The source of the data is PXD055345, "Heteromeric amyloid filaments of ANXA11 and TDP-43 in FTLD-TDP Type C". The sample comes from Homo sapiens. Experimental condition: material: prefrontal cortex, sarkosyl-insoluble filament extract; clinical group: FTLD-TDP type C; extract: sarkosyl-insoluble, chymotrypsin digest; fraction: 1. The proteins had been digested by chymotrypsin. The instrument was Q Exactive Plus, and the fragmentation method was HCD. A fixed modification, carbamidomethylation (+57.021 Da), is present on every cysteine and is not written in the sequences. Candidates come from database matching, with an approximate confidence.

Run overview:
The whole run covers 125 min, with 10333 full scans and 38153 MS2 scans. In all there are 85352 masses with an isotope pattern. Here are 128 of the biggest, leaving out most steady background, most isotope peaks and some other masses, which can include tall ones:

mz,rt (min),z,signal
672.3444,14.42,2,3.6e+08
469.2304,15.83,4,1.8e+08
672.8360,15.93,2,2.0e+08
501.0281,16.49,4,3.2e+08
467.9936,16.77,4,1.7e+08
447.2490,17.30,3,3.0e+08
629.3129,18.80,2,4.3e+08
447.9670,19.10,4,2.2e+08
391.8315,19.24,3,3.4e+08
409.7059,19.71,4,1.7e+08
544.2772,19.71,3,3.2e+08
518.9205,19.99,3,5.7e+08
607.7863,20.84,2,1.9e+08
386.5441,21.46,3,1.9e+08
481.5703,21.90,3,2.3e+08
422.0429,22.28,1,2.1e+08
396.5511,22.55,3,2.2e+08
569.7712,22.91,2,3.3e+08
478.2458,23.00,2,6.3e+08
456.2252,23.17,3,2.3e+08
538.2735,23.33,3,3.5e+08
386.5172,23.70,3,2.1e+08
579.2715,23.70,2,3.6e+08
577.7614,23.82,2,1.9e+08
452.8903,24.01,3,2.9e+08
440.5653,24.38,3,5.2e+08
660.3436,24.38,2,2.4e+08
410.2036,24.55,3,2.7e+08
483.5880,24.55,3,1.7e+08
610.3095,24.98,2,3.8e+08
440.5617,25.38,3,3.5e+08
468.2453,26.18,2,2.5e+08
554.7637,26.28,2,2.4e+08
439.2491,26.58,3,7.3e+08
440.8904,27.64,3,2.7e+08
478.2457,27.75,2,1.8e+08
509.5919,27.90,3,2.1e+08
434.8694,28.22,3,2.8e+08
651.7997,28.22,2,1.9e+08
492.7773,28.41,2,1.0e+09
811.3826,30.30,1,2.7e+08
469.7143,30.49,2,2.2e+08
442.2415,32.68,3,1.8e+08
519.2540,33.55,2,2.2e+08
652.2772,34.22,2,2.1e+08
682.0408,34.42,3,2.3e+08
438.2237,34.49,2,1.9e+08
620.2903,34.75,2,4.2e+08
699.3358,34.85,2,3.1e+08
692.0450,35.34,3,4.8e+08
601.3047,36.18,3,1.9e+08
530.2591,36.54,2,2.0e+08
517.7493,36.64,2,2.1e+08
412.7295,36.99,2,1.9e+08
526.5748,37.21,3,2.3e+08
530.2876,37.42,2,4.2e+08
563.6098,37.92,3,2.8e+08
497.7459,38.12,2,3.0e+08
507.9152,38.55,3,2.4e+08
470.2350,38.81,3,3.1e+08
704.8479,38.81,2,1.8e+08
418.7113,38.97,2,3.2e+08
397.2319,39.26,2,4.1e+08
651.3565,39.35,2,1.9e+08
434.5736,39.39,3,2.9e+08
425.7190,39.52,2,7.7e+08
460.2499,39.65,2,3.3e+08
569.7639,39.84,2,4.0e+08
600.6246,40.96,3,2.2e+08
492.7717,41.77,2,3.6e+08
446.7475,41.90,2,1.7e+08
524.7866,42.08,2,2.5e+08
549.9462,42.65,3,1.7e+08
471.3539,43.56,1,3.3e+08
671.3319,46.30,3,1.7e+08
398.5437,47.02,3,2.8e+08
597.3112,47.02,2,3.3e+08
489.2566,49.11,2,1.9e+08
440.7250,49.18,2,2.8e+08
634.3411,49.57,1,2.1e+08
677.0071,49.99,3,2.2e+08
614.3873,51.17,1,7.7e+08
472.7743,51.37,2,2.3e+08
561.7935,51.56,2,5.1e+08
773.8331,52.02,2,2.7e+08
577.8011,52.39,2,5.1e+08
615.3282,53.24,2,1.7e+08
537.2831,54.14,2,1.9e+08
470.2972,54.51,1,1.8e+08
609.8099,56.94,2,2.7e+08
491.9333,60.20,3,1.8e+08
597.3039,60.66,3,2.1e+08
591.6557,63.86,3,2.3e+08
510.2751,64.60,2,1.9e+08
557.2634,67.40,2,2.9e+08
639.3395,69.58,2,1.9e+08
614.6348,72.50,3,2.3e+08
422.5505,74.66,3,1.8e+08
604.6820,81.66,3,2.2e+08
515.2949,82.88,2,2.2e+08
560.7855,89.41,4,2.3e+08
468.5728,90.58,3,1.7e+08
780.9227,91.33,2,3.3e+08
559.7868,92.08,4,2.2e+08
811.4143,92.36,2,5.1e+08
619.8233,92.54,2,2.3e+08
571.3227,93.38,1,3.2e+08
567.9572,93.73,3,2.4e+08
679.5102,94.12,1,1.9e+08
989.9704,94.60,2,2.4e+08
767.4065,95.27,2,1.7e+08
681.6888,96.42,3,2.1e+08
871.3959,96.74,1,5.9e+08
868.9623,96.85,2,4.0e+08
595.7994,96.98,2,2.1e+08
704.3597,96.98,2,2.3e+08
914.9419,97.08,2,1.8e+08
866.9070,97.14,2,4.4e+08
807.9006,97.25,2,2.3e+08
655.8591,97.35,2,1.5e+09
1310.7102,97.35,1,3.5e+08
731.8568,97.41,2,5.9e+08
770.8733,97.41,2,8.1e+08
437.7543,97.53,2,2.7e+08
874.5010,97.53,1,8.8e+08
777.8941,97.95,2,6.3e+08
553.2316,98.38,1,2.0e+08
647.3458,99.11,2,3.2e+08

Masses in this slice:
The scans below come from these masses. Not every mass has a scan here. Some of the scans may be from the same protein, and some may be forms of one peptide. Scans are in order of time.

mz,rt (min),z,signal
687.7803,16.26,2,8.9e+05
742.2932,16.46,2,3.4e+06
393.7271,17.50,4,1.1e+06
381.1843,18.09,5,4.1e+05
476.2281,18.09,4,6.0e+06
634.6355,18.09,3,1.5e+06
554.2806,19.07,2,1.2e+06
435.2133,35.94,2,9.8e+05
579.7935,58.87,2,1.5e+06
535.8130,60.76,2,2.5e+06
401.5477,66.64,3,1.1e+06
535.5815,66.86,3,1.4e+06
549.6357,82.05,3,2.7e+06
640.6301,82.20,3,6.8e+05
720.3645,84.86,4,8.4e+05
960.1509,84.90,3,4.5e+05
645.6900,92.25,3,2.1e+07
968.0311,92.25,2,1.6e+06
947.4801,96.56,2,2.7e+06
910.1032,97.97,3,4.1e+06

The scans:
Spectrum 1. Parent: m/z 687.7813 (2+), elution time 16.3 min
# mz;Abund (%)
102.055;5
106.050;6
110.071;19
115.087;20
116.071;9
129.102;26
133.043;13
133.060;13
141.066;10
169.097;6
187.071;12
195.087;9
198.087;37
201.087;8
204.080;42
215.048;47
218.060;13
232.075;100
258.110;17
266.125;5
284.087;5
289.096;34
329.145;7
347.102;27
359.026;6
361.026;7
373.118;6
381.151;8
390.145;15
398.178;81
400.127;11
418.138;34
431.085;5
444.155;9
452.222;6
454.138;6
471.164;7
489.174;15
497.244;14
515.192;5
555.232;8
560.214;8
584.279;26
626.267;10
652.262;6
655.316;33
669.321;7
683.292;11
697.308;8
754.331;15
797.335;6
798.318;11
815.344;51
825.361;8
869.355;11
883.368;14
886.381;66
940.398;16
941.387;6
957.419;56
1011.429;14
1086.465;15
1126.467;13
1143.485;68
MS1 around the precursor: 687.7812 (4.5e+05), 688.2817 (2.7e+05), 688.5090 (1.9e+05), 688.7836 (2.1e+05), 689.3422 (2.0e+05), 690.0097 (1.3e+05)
Matched peaks: b2+ (232.075); y4+ (398.178); y12+ (1143.485); y9+ (886.381); y10+ (957.419); y8+ (815.344); a2+ (204.080); b4+ (418.138); b3+ (289.096); y7+ (655.316); internal CGE (347.102); y6+ (584.279); Imm-H (110.071); internal GEA (258.110); y10-NH3+ (940.398); b5+ (489.174); a4+ (390.145); y11+ (1086.465); y5+ (497.244); y1+ (133.060); internal CG (218.060); y12-NH3+ (1126.467); Imm-C(cam) (133.043); y2-NH3+ (187.071); y8-NH3+ (798.318); y9-NH3+ (869.355); b4-H2O+ (400.127); internal HG (195.087); b6+ (560.214); y4-NH3+ (381.151); internal EA (201.087); b5-H2O+ (471.164); internal GEAA (329.145); y8-H2O+ (797.335); y13++ (652.262); internal HGA (266.125); Imm-E (102.055)
Top candidate: ACGEAACASVHGAN
ID confidence: firm
Could also be: -

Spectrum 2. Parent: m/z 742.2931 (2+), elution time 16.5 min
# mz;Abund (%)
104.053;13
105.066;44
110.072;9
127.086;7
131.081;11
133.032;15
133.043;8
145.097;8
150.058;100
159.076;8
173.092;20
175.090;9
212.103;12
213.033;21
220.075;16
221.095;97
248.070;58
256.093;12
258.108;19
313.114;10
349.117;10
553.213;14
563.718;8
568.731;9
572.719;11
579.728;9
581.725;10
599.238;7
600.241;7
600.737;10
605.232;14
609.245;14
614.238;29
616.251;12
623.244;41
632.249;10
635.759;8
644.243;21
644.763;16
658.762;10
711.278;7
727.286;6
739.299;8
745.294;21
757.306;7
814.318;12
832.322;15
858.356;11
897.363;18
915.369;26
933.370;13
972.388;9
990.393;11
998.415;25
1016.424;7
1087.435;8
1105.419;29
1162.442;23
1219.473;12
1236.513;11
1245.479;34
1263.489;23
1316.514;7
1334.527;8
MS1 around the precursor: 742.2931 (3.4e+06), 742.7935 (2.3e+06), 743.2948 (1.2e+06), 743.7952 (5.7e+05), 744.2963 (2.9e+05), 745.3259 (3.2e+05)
Matched peaks: y1+ (150.058); y2+ (221.095); b2+ (248.070); b13-H2O++ (623.244); b13-H2O+ (1245.479); b11+ (1105.419); b9-H2O+ (915.369); b12+ (1162.442); b13+ (1263.489); b7+ (745.294); b6+ (644.243); internal TA (173.092); a2+ (220.075); b8+ (832.322); b11++ (553.213); Imm-M (104.053); b9+ (933.370); a6+ (616.251); b8-H2O+ (814.318); internal SA-CO (131.081); y13+ (1236.513); b12-H2O++ (572.719); b10+ (990.393); b3+ (349.117); b12++ (581.725); b13++ (632.249); b14-H2O++ (658.762); b10-H2O+ (972.388); Imm-H (110.072); Imm-C(cam) (133.043); b14+ (1334.527); internal TA-CO (145.097); internal SA (159.076); b14-H2O+ (1316.514); b7-H2O+ (727.286)
Top candidate: SCTSAHTSTGDGTAM
ID confidence: firm
Could also be: -

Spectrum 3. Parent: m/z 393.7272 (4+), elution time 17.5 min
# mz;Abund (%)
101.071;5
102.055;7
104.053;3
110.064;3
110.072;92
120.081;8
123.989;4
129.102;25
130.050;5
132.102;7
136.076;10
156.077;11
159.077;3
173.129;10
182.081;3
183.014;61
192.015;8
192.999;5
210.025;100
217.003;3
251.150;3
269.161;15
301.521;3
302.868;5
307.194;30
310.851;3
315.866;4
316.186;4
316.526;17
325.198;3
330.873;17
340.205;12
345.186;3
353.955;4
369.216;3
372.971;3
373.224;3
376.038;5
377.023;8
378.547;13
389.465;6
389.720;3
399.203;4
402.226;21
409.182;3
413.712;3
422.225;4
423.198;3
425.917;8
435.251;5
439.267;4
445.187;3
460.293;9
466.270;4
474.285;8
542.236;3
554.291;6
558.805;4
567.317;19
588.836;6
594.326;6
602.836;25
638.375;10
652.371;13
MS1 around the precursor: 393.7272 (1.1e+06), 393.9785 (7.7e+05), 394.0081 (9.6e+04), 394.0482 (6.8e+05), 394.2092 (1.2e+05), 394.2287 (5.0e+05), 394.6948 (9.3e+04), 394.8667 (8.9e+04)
Matched peaks: Imm-H (110.072); b10++ (602.836); b10+++ (402.226); b9++ (567.317); b7+++ (316.526); y2+ (269.161); b9+++ (378.547); b11++ (652.371); b8+++ (340.205); b7++ (474.285); y1+ (132.102); y5+ (554.291); b10-NH3++ (594.326); b11+++ (435.251); Imm-Q (101.071); y4+ (439.267); b9-NH3++ (558.805); internal DAVH (423.198); y2-H2O+ (251.150)
Top candidate: RQRIKQHADAVHL
ID confidence: good
Could also be: -

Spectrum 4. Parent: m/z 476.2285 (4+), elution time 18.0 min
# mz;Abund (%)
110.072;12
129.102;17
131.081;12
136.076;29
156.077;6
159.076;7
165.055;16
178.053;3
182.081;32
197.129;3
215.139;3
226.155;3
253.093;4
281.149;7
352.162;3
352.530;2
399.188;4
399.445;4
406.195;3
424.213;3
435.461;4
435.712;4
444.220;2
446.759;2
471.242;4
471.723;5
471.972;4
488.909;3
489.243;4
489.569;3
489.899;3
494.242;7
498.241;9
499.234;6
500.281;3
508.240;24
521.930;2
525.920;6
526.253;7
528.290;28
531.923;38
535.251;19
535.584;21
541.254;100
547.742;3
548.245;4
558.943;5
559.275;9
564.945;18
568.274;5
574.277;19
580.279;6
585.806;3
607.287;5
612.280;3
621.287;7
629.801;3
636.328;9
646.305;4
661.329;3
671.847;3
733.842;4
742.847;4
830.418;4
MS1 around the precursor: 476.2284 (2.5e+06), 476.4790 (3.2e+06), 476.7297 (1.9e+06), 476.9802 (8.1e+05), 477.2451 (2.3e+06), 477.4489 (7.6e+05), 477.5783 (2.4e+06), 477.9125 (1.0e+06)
Matched peaks: b14+++ (541.254); y1+ (182.081); Imm-Y (136.076); b9++ (508.240); b15+++ (574.277); Imm-H (110.072); b11++ (621.287); y2+ (281.149); b9-H2O++ (499.234); internal PEKDH (607.287); b5-NH3+ (568.274); prec-H2O++++ (471.723); prec-NH3++++ (471.972); internal DH (253.093); b13-H2O++ (733.842); b13++ (742.847); a2+ (215.139); y5+ (661.329); b11-H2O++ (612.280); internal DHV (352.162); y7++ (444.220)
Top candidate: EIREGRGCGPEKDHVY
ID confidence: good
Could also be: -

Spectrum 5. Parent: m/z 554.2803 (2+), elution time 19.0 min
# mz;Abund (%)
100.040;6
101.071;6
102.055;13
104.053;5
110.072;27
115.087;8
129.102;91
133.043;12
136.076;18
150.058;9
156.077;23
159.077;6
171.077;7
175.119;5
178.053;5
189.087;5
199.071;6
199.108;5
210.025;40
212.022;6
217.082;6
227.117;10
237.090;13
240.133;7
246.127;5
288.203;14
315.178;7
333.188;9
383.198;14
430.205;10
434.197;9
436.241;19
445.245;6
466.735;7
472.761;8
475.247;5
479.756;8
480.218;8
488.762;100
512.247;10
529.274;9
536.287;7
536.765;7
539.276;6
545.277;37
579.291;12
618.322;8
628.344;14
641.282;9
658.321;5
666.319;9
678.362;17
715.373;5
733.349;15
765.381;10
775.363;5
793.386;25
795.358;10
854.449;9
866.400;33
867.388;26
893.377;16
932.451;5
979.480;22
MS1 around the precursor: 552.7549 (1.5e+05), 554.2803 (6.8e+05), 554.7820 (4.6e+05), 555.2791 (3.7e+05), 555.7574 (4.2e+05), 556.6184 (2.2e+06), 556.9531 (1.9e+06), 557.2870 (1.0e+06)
Matched peaks: prec-H2O++ (545.277); y7+ (793.386); b8++ (436.241); y6+ (678.362); b6+ (628.344); y2+ (237.090); y5+ (579.291); b5-NH3+ (512.247); b4+ (430.205); b5+ (529.274); b8-NH3+ (854.449); y1+ (150.058); b9++ (479.756); y4+ (480.218); y8-NH3++ (466.735); b3+ (315.178); b2+ (159.077); Imm-M (104.053); y8++ (475.247); b7+ (715.373)
Top candidate: ASRDVVSRSM
ID confidence: firm
Could also be: -

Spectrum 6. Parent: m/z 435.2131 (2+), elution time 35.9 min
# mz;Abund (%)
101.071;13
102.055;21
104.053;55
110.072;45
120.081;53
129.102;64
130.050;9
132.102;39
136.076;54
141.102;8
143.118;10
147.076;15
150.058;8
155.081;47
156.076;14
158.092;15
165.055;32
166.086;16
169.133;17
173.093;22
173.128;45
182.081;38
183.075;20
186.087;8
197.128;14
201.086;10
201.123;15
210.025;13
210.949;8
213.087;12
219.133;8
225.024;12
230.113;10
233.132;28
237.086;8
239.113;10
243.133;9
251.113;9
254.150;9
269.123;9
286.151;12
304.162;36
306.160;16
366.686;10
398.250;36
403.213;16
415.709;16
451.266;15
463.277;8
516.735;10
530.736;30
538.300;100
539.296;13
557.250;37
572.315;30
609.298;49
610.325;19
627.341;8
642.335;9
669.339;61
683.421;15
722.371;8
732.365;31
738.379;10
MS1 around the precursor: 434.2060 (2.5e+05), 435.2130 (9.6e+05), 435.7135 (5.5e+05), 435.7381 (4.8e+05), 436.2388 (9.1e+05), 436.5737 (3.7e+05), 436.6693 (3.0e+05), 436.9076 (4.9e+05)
Matched peaks: y4+ (538.300); y5+ (669.339); Imm-M (104.053); Imm-Y (136.076); y1+ (182.081); b5-H2O+ (557.250); a2+ (173.093); a1+ (102.055); b2-H2O+ (183.075); y3+ (451.266); b2+ (201.086); y6-H2O+ (722.371)
Top candidate: EAMSRIY
ID confidence: good
Could also be: -

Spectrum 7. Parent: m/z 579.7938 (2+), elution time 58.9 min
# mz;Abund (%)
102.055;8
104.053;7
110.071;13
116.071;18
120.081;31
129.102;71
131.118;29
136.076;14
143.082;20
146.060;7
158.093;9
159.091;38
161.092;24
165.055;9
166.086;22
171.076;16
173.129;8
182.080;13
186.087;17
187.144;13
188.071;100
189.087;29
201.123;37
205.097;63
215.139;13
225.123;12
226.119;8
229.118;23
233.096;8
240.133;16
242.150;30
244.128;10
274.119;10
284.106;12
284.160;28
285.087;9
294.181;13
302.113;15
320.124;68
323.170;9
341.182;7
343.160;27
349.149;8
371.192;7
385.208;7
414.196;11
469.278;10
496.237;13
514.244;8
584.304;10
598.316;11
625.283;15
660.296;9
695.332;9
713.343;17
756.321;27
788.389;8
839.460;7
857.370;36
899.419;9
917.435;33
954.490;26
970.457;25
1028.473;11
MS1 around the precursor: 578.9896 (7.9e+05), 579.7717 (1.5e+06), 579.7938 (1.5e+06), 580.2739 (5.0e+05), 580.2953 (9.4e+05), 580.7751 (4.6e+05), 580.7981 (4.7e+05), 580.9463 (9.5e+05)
Matched peaks: y2+ (320.124); y1+ (205.097); Imm-W (159.091); y8+ (917.435); b2+ (242.150); internal PSV (284.160); b9+ (954.490); y2-H2O+ (302.113); b2-NH3+ (225.123); y9-NH3+ (1028.473); y6+ (660.296); y8-H2O+ (899.419); Imm-E (102.055); y7+ (788.389); y9-H2O++ (514.244); internal GPSV (341.182); b3+ (371.192); b8+ (839.460)
Top candidate: LQEKGPSVDW
ID confidence: firm
Could also be: -
Likely also present: STLTMESDKF [z=2] - y1+ (166.086); b2+ (189.087); y2+ (294.181); y4+ (496.237); y5+ (625.283); y6+ (756.321); y7+ (857.370); y8+ (970.457)

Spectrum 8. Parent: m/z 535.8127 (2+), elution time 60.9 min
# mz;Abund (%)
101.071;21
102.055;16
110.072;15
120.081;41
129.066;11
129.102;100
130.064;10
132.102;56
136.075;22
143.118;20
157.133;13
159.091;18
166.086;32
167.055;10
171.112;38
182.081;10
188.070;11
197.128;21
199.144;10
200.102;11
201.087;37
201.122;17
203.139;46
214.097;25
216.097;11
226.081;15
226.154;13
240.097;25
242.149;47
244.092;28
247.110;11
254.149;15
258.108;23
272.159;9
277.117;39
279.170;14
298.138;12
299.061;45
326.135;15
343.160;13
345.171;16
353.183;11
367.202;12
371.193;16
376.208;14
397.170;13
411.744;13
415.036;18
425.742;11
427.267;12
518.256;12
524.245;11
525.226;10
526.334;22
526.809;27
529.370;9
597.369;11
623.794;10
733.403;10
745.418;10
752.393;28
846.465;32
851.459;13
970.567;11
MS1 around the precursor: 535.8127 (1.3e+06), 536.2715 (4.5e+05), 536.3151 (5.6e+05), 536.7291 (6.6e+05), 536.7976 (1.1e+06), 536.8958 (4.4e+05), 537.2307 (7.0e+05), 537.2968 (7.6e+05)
Matched peaks: y1+ (132.102); y2+ (203.139); b7-NH3+ (752.393); b2+ (244.092); prec-H2O++ (526.809); a1+ (101.071); b2-H2O+ (226.081); b3-NH3+ (326.135); b7-H2O++ (376.208); b4-NH3+ (397.170); b8-NH3+ (851.459); b3+ (343.160); internal VAQK (427.267); b5-H2O+ (524.245); b8-H2O++ (425.742); a2+ (216.097); b5-NH3+ (525.226); y5+ (529.370)
Top candidate: QDVAQKVVAL
ID confidence: firm
Could also be: -

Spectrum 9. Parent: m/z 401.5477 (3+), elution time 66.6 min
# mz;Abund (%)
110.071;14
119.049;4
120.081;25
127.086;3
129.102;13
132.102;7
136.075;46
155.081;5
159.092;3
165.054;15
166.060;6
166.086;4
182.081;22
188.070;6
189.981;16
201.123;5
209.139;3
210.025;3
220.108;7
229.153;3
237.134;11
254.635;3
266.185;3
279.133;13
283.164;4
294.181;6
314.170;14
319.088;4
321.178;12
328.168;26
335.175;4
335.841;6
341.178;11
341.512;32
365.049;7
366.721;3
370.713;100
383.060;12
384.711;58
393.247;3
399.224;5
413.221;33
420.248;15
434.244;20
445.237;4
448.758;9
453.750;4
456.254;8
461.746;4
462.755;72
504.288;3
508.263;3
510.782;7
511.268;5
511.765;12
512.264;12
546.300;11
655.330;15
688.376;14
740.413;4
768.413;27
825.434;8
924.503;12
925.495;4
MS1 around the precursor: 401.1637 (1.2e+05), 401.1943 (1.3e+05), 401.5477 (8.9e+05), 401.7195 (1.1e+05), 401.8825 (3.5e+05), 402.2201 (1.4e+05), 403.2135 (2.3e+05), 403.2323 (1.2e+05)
Matched peaks: b8++ (462.755); b6++ (384.711); Imm-Y (136.075); b6+ (768.413); b5++ (328.168); Imm-F (120.081); y1+ (182.081); b7++ (434.244); b5+ (655.330); Imm-H (110.071); y2+ (279.133); b8+ (924.503); b2+ (237.134); internal GP (155.081); a6+ (740.413); b8-H2O++ (453.750); internal GP-CO (127.086); a2+ (209.139); b4+ (508.263); b4++ (254.635)
Top candidate: VHDRFLVGPY
ID confidence: firm
Could also be: -

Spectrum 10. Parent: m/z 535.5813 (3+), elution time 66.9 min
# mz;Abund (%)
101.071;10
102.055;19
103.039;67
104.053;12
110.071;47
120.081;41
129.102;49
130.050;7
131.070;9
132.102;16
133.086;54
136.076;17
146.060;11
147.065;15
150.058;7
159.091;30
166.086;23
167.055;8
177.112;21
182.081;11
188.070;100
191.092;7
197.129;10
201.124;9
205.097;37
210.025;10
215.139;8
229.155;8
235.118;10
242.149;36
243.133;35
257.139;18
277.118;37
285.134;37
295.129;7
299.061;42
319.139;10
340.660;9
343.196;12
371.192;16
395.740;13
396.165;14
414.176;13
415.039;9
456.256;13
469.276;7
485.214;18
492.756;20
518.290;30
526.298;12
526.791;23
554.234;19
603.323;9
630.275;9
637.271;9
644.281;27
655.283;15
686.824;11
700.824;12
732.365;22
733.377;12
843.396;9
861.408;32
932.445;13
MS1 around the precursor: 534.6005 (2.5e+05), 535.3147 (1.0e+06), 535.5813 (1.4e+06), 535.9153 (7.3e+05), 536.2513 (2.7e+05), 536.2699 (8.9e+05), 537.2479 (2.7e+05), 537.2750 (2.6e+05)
Matched peaks: Imm-H (110.071); Imm-F (120.081); y1+ (205.097); b2+ (285.134); y6+ (861.408); Imm-W (159.091); b11++ (644.281); y5+ (732.365); Imm-E (102.055); b5-H2O+ (554.234); b4+ (485.214); a2+ (257.139); b6-H2O+ (655.283); b3-H2O+ (396.165); b3+ (414.176); y7+ (932.445); b12++ (700.824); y4+ (603.323); y6-H2O+ (843.396)
Top candidate: HFEASTAEERELW
ID confidence: firm
Could also be: -

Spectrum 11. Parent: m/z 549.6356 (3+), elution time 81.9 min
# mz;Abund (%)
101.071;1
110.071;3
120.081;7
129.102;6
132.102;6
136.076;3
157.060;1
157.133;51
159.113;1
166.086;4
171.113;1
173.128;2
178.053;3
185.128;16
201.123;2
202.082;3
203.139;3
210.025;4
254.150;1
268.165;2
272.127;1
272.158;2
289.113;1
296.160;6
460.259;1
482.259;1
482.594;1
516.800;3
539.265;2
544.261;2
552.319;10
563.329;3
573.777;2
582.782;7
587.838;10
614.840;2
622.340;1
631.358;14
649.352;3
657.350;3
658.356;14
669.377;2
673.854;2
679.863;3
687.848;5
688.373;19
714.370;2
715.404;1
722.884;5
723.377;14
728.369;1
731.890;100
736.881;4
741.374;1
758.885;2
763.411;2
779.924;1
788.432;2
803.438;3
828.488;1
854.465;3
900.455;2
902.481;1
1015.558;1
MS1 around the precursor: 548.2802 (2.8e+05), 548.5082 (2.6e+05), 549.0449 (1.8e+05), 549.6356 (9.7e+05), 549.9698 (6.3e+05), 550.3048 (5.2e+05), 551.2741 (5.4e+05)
Matched peaks: y13++ (731.890); a2+ (157.133); y12++ (688.373); b2+ (185.128); y11++ (631.358); y13-NH3++ (723.377); y10++ (587.838); y9++ (552.319); Imm-F (120.081); y13-H2O++ (722.884); y1+ (166.086); internal SN (202.082); y8++ (516.800); y4+ (563.329); y12-NH3++ (679.863); internal LS (201.123); y6+ (763.411); y14++ (788.432); internal LS-CO (173.128); b3+ (272.158); y7-NH3+ (902.481); Imm-Q (101.071); y8-NH3+ (1015.558); b3-H2O+ (254.150); y14-NH3++ (779.924); y7++ (460.259); internal SNS (289.113)
Top candidate: ALSNSAAIRAEIQRF
ID confidence: firm
Could also be: -

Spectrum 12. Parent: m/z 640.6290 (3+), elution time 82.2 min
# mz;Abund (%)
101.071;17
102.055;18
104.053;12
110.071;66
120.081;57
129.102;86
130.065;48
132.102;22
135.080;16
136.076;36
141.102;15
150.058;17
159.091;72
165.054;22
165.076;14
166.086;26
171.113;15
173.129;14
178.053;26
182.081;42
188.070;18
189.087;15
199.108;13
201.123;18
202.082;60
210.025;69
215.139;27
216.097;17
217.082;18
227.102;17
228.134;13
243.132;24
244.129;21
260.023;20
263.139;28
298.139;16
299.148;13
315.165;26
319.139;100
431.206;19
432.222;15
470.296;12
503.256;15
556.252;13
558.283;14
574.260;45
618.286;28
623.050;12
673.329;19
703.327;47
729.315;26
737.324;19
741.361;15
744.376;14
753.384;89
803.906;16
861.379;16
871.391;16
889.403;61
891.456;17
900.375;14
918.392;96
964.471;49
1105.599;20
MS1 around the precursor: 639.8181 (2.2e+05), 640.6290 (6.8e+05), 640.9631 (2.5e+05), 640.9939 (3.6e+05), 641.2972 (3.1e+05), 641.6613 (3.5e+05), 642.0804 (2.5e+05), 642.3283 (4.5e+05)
Matched peaks: y2+ (319.139); y8+ (918.392); Imm-W (159.091); Imm-H (110.071); b8+ (889.403); b7+ (703.327); y1+ (182.081); Imm-Y (136.076); y5+ (618.286); y6-NH3+ (729.315); b2+ (217.082); Imm-Q (101.071); b3-H2O+ (298.139); b8-H2O+ (871.391); y7+ (861.379); a2+ (189.087); y3+ (432.222); y4+ (503.256); y8-H2O+ (900.375)
Top candidate: DTVKGSDWLGDQDAIHY
ID confidence: firm
Could also be: -

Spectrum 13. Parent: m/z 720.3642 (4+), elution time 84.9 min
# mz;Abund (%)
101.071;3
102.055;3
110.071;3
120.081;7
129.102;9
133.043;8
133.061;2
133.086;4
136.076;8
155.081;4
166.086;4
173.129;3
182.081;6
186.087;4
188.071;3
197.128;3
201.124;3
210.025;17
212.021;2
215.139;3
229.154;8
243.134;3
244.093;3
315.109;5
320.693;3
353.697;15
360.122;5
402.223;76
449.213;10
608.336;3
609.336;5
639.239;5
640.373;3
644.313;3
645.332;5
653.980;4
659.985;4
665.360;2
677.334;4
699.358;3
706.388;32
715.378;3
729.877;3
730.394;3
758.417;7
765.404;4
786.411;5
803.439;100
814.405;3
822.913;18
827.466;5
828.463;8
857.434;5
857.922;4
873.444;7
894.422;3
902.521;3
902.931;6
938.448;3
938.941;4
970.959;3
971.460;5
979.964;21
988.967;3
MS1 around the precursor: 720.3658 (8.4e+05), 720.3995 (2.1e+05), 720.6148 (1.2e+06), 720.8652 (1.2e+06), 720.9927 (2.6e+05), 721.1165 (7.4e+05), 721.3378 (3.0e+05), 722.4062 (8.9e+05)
Matched peaks: y7+ (803.439); y7++ (402.223); y6+ (706.388); b17-H2O++ (979.964); b14++ (822.913); y6++ (353.697); b3+ (449.213); Imm-C(cam) (133.043); Imm-Y (136.076); b7+ (873.444); b6+ (758.417); y1+ (182.081); b15++ (902.931); y7-NH3+ (786.411); y5+ (609.336); b5+ (645.332); b13++ (765.404); a1+ (102.055); b17++ (988.967); b14-NH3++ (814.405); b12++ (729.877); internal PV (197.128); internal TV-CO (173.129); b15-NH3++ (894.422); internal NE (244.093); b10++ (608.336); b16++ (938.448); internal TL (215.139); internal TV (201.124); b11++ (665.360)
Top candidate: EYRPVIDKTLNEADCATVPPAIRSY
ID confidence: firm
Could also be: -

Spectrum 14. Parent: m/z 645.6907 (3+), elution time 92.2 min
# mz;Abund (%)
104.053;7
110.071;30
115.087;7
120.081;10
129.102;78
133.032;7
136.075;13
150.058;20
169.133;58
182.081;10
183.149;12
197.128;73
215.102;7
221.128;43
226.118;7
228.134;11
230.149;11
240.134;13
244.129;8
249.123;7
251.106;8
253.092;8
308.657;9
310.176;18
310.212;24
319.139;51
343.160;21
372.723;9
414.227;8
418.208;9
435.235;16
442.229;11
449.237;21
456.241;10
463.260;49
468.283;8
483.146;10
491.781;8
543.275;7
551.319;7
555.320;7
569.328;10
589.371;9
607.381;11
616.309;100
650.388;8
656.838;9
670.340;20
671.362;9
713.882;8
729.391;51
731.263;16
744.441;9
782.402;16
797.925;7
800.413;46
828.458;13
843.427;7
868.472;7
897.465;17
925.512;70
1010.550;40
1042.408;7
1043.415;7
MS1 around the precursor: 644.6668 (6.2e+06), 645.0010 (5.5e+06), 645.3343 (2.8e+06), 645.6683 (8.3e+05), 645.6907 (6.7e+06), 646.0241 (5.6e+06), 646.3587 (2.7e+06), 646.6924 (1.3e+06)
Matched peaks: y5+ (616.309); internal PV (197.128); y8+ (925.512); internal PV-CO (169.133); y2+ (319.139); y6+ (729.391); y8++ (463.260); b8+ (800.413); b10+ (1010.550); Imm-H (110.071); internal IPV (310.212); b4+ (343.160); b9++ (449.237); b9+ (897.465); internal PTVH (435.235); b8-H2O+ (782.402); y7+ (828.458); Imm-Y (136.075); b5+ (442.229); b3+ (228.134); internal PVLPTV (607.381); internal TK (230.149); internal TKEP (456.241); y1+ (182.081); y5++ (308.657); y3+ (418.208); internal KEPI (468.283); b6+ (543.275); internal VD (215.102)
Top candidate: AGVDVTKEPIPVLPTVHY
ID confidence: firm
Could also be: -

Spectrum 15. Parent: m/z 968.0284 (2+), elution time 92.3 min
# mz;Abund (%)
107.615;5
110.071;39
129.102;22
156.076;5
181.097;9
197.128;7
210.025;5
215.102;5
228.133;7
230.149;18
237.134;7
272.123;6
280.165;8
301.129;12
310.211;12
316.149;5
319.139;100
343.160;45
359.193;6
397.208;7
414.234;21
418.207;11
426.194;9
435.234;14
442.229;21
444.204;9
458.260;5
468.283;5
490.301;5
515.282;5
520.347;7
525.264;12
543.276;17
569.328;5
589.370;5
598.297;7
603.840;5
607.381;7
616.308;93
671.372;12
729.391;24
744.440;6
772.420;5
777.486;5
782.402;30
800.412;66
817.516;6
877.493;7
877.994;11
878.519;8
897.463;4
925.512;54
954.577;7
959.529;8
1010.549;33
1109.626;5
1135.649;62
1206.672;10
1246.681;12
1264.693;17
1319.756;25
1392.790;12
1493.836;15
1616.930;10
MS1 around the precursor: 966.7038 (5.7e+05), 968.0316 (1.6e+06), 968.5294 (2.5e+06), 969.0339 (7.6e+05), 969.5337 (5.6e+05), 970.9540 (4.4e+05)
Same neutral mass as scan 14, in a different charge state and at about the same time. Shared peaks include scan 14's b8+, b9+, b10+, y2+, y3+, y5+, y6+ and y8+.
Matched peaks: y2+ (319.139); y5+ (616.308); b8+ (800.412); y10+ (1135.649); y8+ (925.512); b4+ (343.160); Imm-H (110.071); b10+ (1010.549); b8-H2O+ (782.402); b13+ (1319.756); y6+ (729.391); b5+ (442.229); a5+ (414.234); internal TK (230.149); b6+ (543.276); y11+ (1264.693); y13+ (1493.836); internal PTVH (435.234); y2-H2O+ (301.129); b6-H2O+ (525.264); y12+ (1392.790); y11-H2O+ (1246.681); internal IPV (310.211); b7+ (671.372); y3+ (418.207); b17++ 13C (877.994); b16+ (1616.930); b12+ (1206.672); internal PV (197.128); b3+ (228.133); internal PIPVL (520.347); b17++ (877.493); internal PVLPTV (607.381); internal VH (237.134); y5-H2O+ (598.297); internal GVD (272.123); internal TKE (359.193); a8+ (772.420); internal DVT (316.149); internal VD (215.102); a6+ (515.282); internal KEPI (468.283); internal VTKE (458.260); b12++ (603.840); b9+ (897.463)
Top candidate: AGVDVTKEPIPVLPTVHY
ID confidence: firm
Could also be: -

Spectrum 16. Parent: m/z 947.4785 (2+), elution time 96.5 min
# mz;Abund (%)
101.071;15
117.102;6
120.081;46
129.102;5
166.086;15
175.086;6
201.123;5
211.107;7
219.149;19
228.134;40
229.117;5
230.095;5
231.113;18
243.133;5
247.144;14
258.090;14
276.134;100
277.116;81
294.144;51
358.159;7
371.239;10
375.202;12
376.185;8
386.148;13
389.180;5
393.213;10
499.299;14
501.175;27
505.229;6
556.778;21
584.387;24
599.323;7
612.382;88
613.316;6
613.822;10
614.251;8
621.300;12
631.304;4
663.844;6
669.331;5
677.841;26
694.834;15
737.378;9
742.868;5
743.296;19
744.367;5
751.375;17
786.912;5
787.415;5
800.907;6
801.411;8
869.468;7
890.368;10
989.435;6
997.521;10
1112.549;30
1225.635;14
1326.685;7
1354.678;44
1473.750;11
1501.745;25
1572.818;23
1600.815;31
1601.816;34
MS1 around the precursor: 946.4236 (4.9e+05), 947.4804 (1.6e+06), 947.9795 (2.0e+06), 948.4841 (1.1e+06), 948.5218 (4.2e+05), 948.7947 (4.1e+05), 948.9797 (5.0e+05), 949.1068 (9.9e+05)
Matched peaks: y2-H2O+ (276.134); b6+ (612.382); y2-NH3+ (277.116); y2+ (294.144); Imm-F (120.081); b12+ (1354.678); internal VQ (228.134); b14+ 13C (1601.816); b14+ (1600.815); b10+ (1112.549); internal PCQD (501.175); b12++ (677.841); b13+ (1501.745); a6+ (584.387); a14+ (1572.818); b10++ (556.778); internal PCQDLE (743.296); internal FV-CO (219.149); b13++ (751.375); y1+ (166.086); Imm-Q (101.071); internal FV (247.144); internal PC (258.090); b11+ (1225.635); b5+ (499.299); internal PCQ (386.148); y3-H2O+ (375.202); a13+ (1473.750); b9+ (997.521); y3+ (393.213); b3+ (371.239); y3-NH3+ (376.185); b14++ 13C (801.411); internal DLE (358.159); a12+ (1326.685); b8+ (869.468); b14++ (800.907); internal DLEF (505.229); b11++ (613.316); internal LE (243.133); internal PC-CO (230.095); internal DL (229.117); internal DL-CO (201.123); b13-NH3++ (742.868)
Top candidate: ITRAGLPCQDLEFVQF
ID confidence: firm
Could also be: -

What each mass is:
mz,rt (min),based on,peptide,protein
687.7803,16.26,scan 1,ACGEAACASVHGAN,SDHA
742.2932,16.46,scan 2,SCTSAHTSTGDGTAM,SDHA
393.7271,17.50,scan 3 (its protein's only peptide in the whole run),RQRIKQHADAVHL,ADAM23 (rests on one peptide)
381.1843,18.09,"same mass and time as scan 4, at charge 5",EIREGRGCGPEKDHVY,SDHA
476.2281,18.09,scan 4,EIREGRGCGPEKDHVY,SDHA
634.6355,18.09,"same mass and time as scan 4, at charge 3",EIREGRGCGPEKDHVY,SDHA
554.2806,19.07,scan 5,ASRDVVSRSM,SDHA
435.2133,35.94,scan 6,EAMSRIY,RAB24
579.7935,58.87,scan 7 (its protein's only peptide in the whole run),LQEKGPSVDW,UGP2 (rests on one peptide)
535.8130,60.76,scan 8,QDVAQKVVAL,AGAP3
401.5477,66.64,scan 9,VHDRFLVGPY,RAB24
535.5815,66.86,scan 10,HFEASTAEERELW,AGAP3
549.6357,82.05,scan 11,ALSNSAAIRAEIQRF,AGAP3
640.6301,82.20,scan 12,DTVKGSDWLGDQDAIHY,SDHA
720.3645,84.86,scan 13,EYRPVIDKTLNEADCATVPPAIRSY,SDHA
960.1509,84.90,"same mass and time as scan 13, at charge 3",EYRPVIDKTLNEADCATVPPAIRSY,SDHA
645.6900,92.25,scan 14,AGVDVTKEPIPVLPTVHY,SDHA
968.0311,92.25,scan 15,AGVDVTKEPIPVLPTVHY,SDHA
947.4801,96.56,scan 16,ITRAGLPCQDLEFVQF,SDHA
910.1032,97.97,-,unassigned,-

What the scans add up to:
- Scans 1, 2, 4, 5, 12, 13, 14, 15 and 16: 8 peptides of Succinate dehydrogenase [ubiquinone] flavoprotein subunit, mitochondrial (SDHA, P31040). These scans cover residues 125-141, 265-295, 338-347, 350-365, 391-408, 437-450 and 640-664 of its 664 residues.
- Scans 6 and 9: 2 peptides of Ras-related protein Rab-24 (RAB24, Q969Q5). These scans cover residues 28-37 and 71-77 of its 203 residues.
- Scans 8, 10 and 11: 3 peptides of Arf-GAP with GTPase, ANK repeat and PH domain-containing protein 3 (AGAP3, Q96P47). These scans cover residues 26-40, 243-252 and 584-596 of its 875 residues.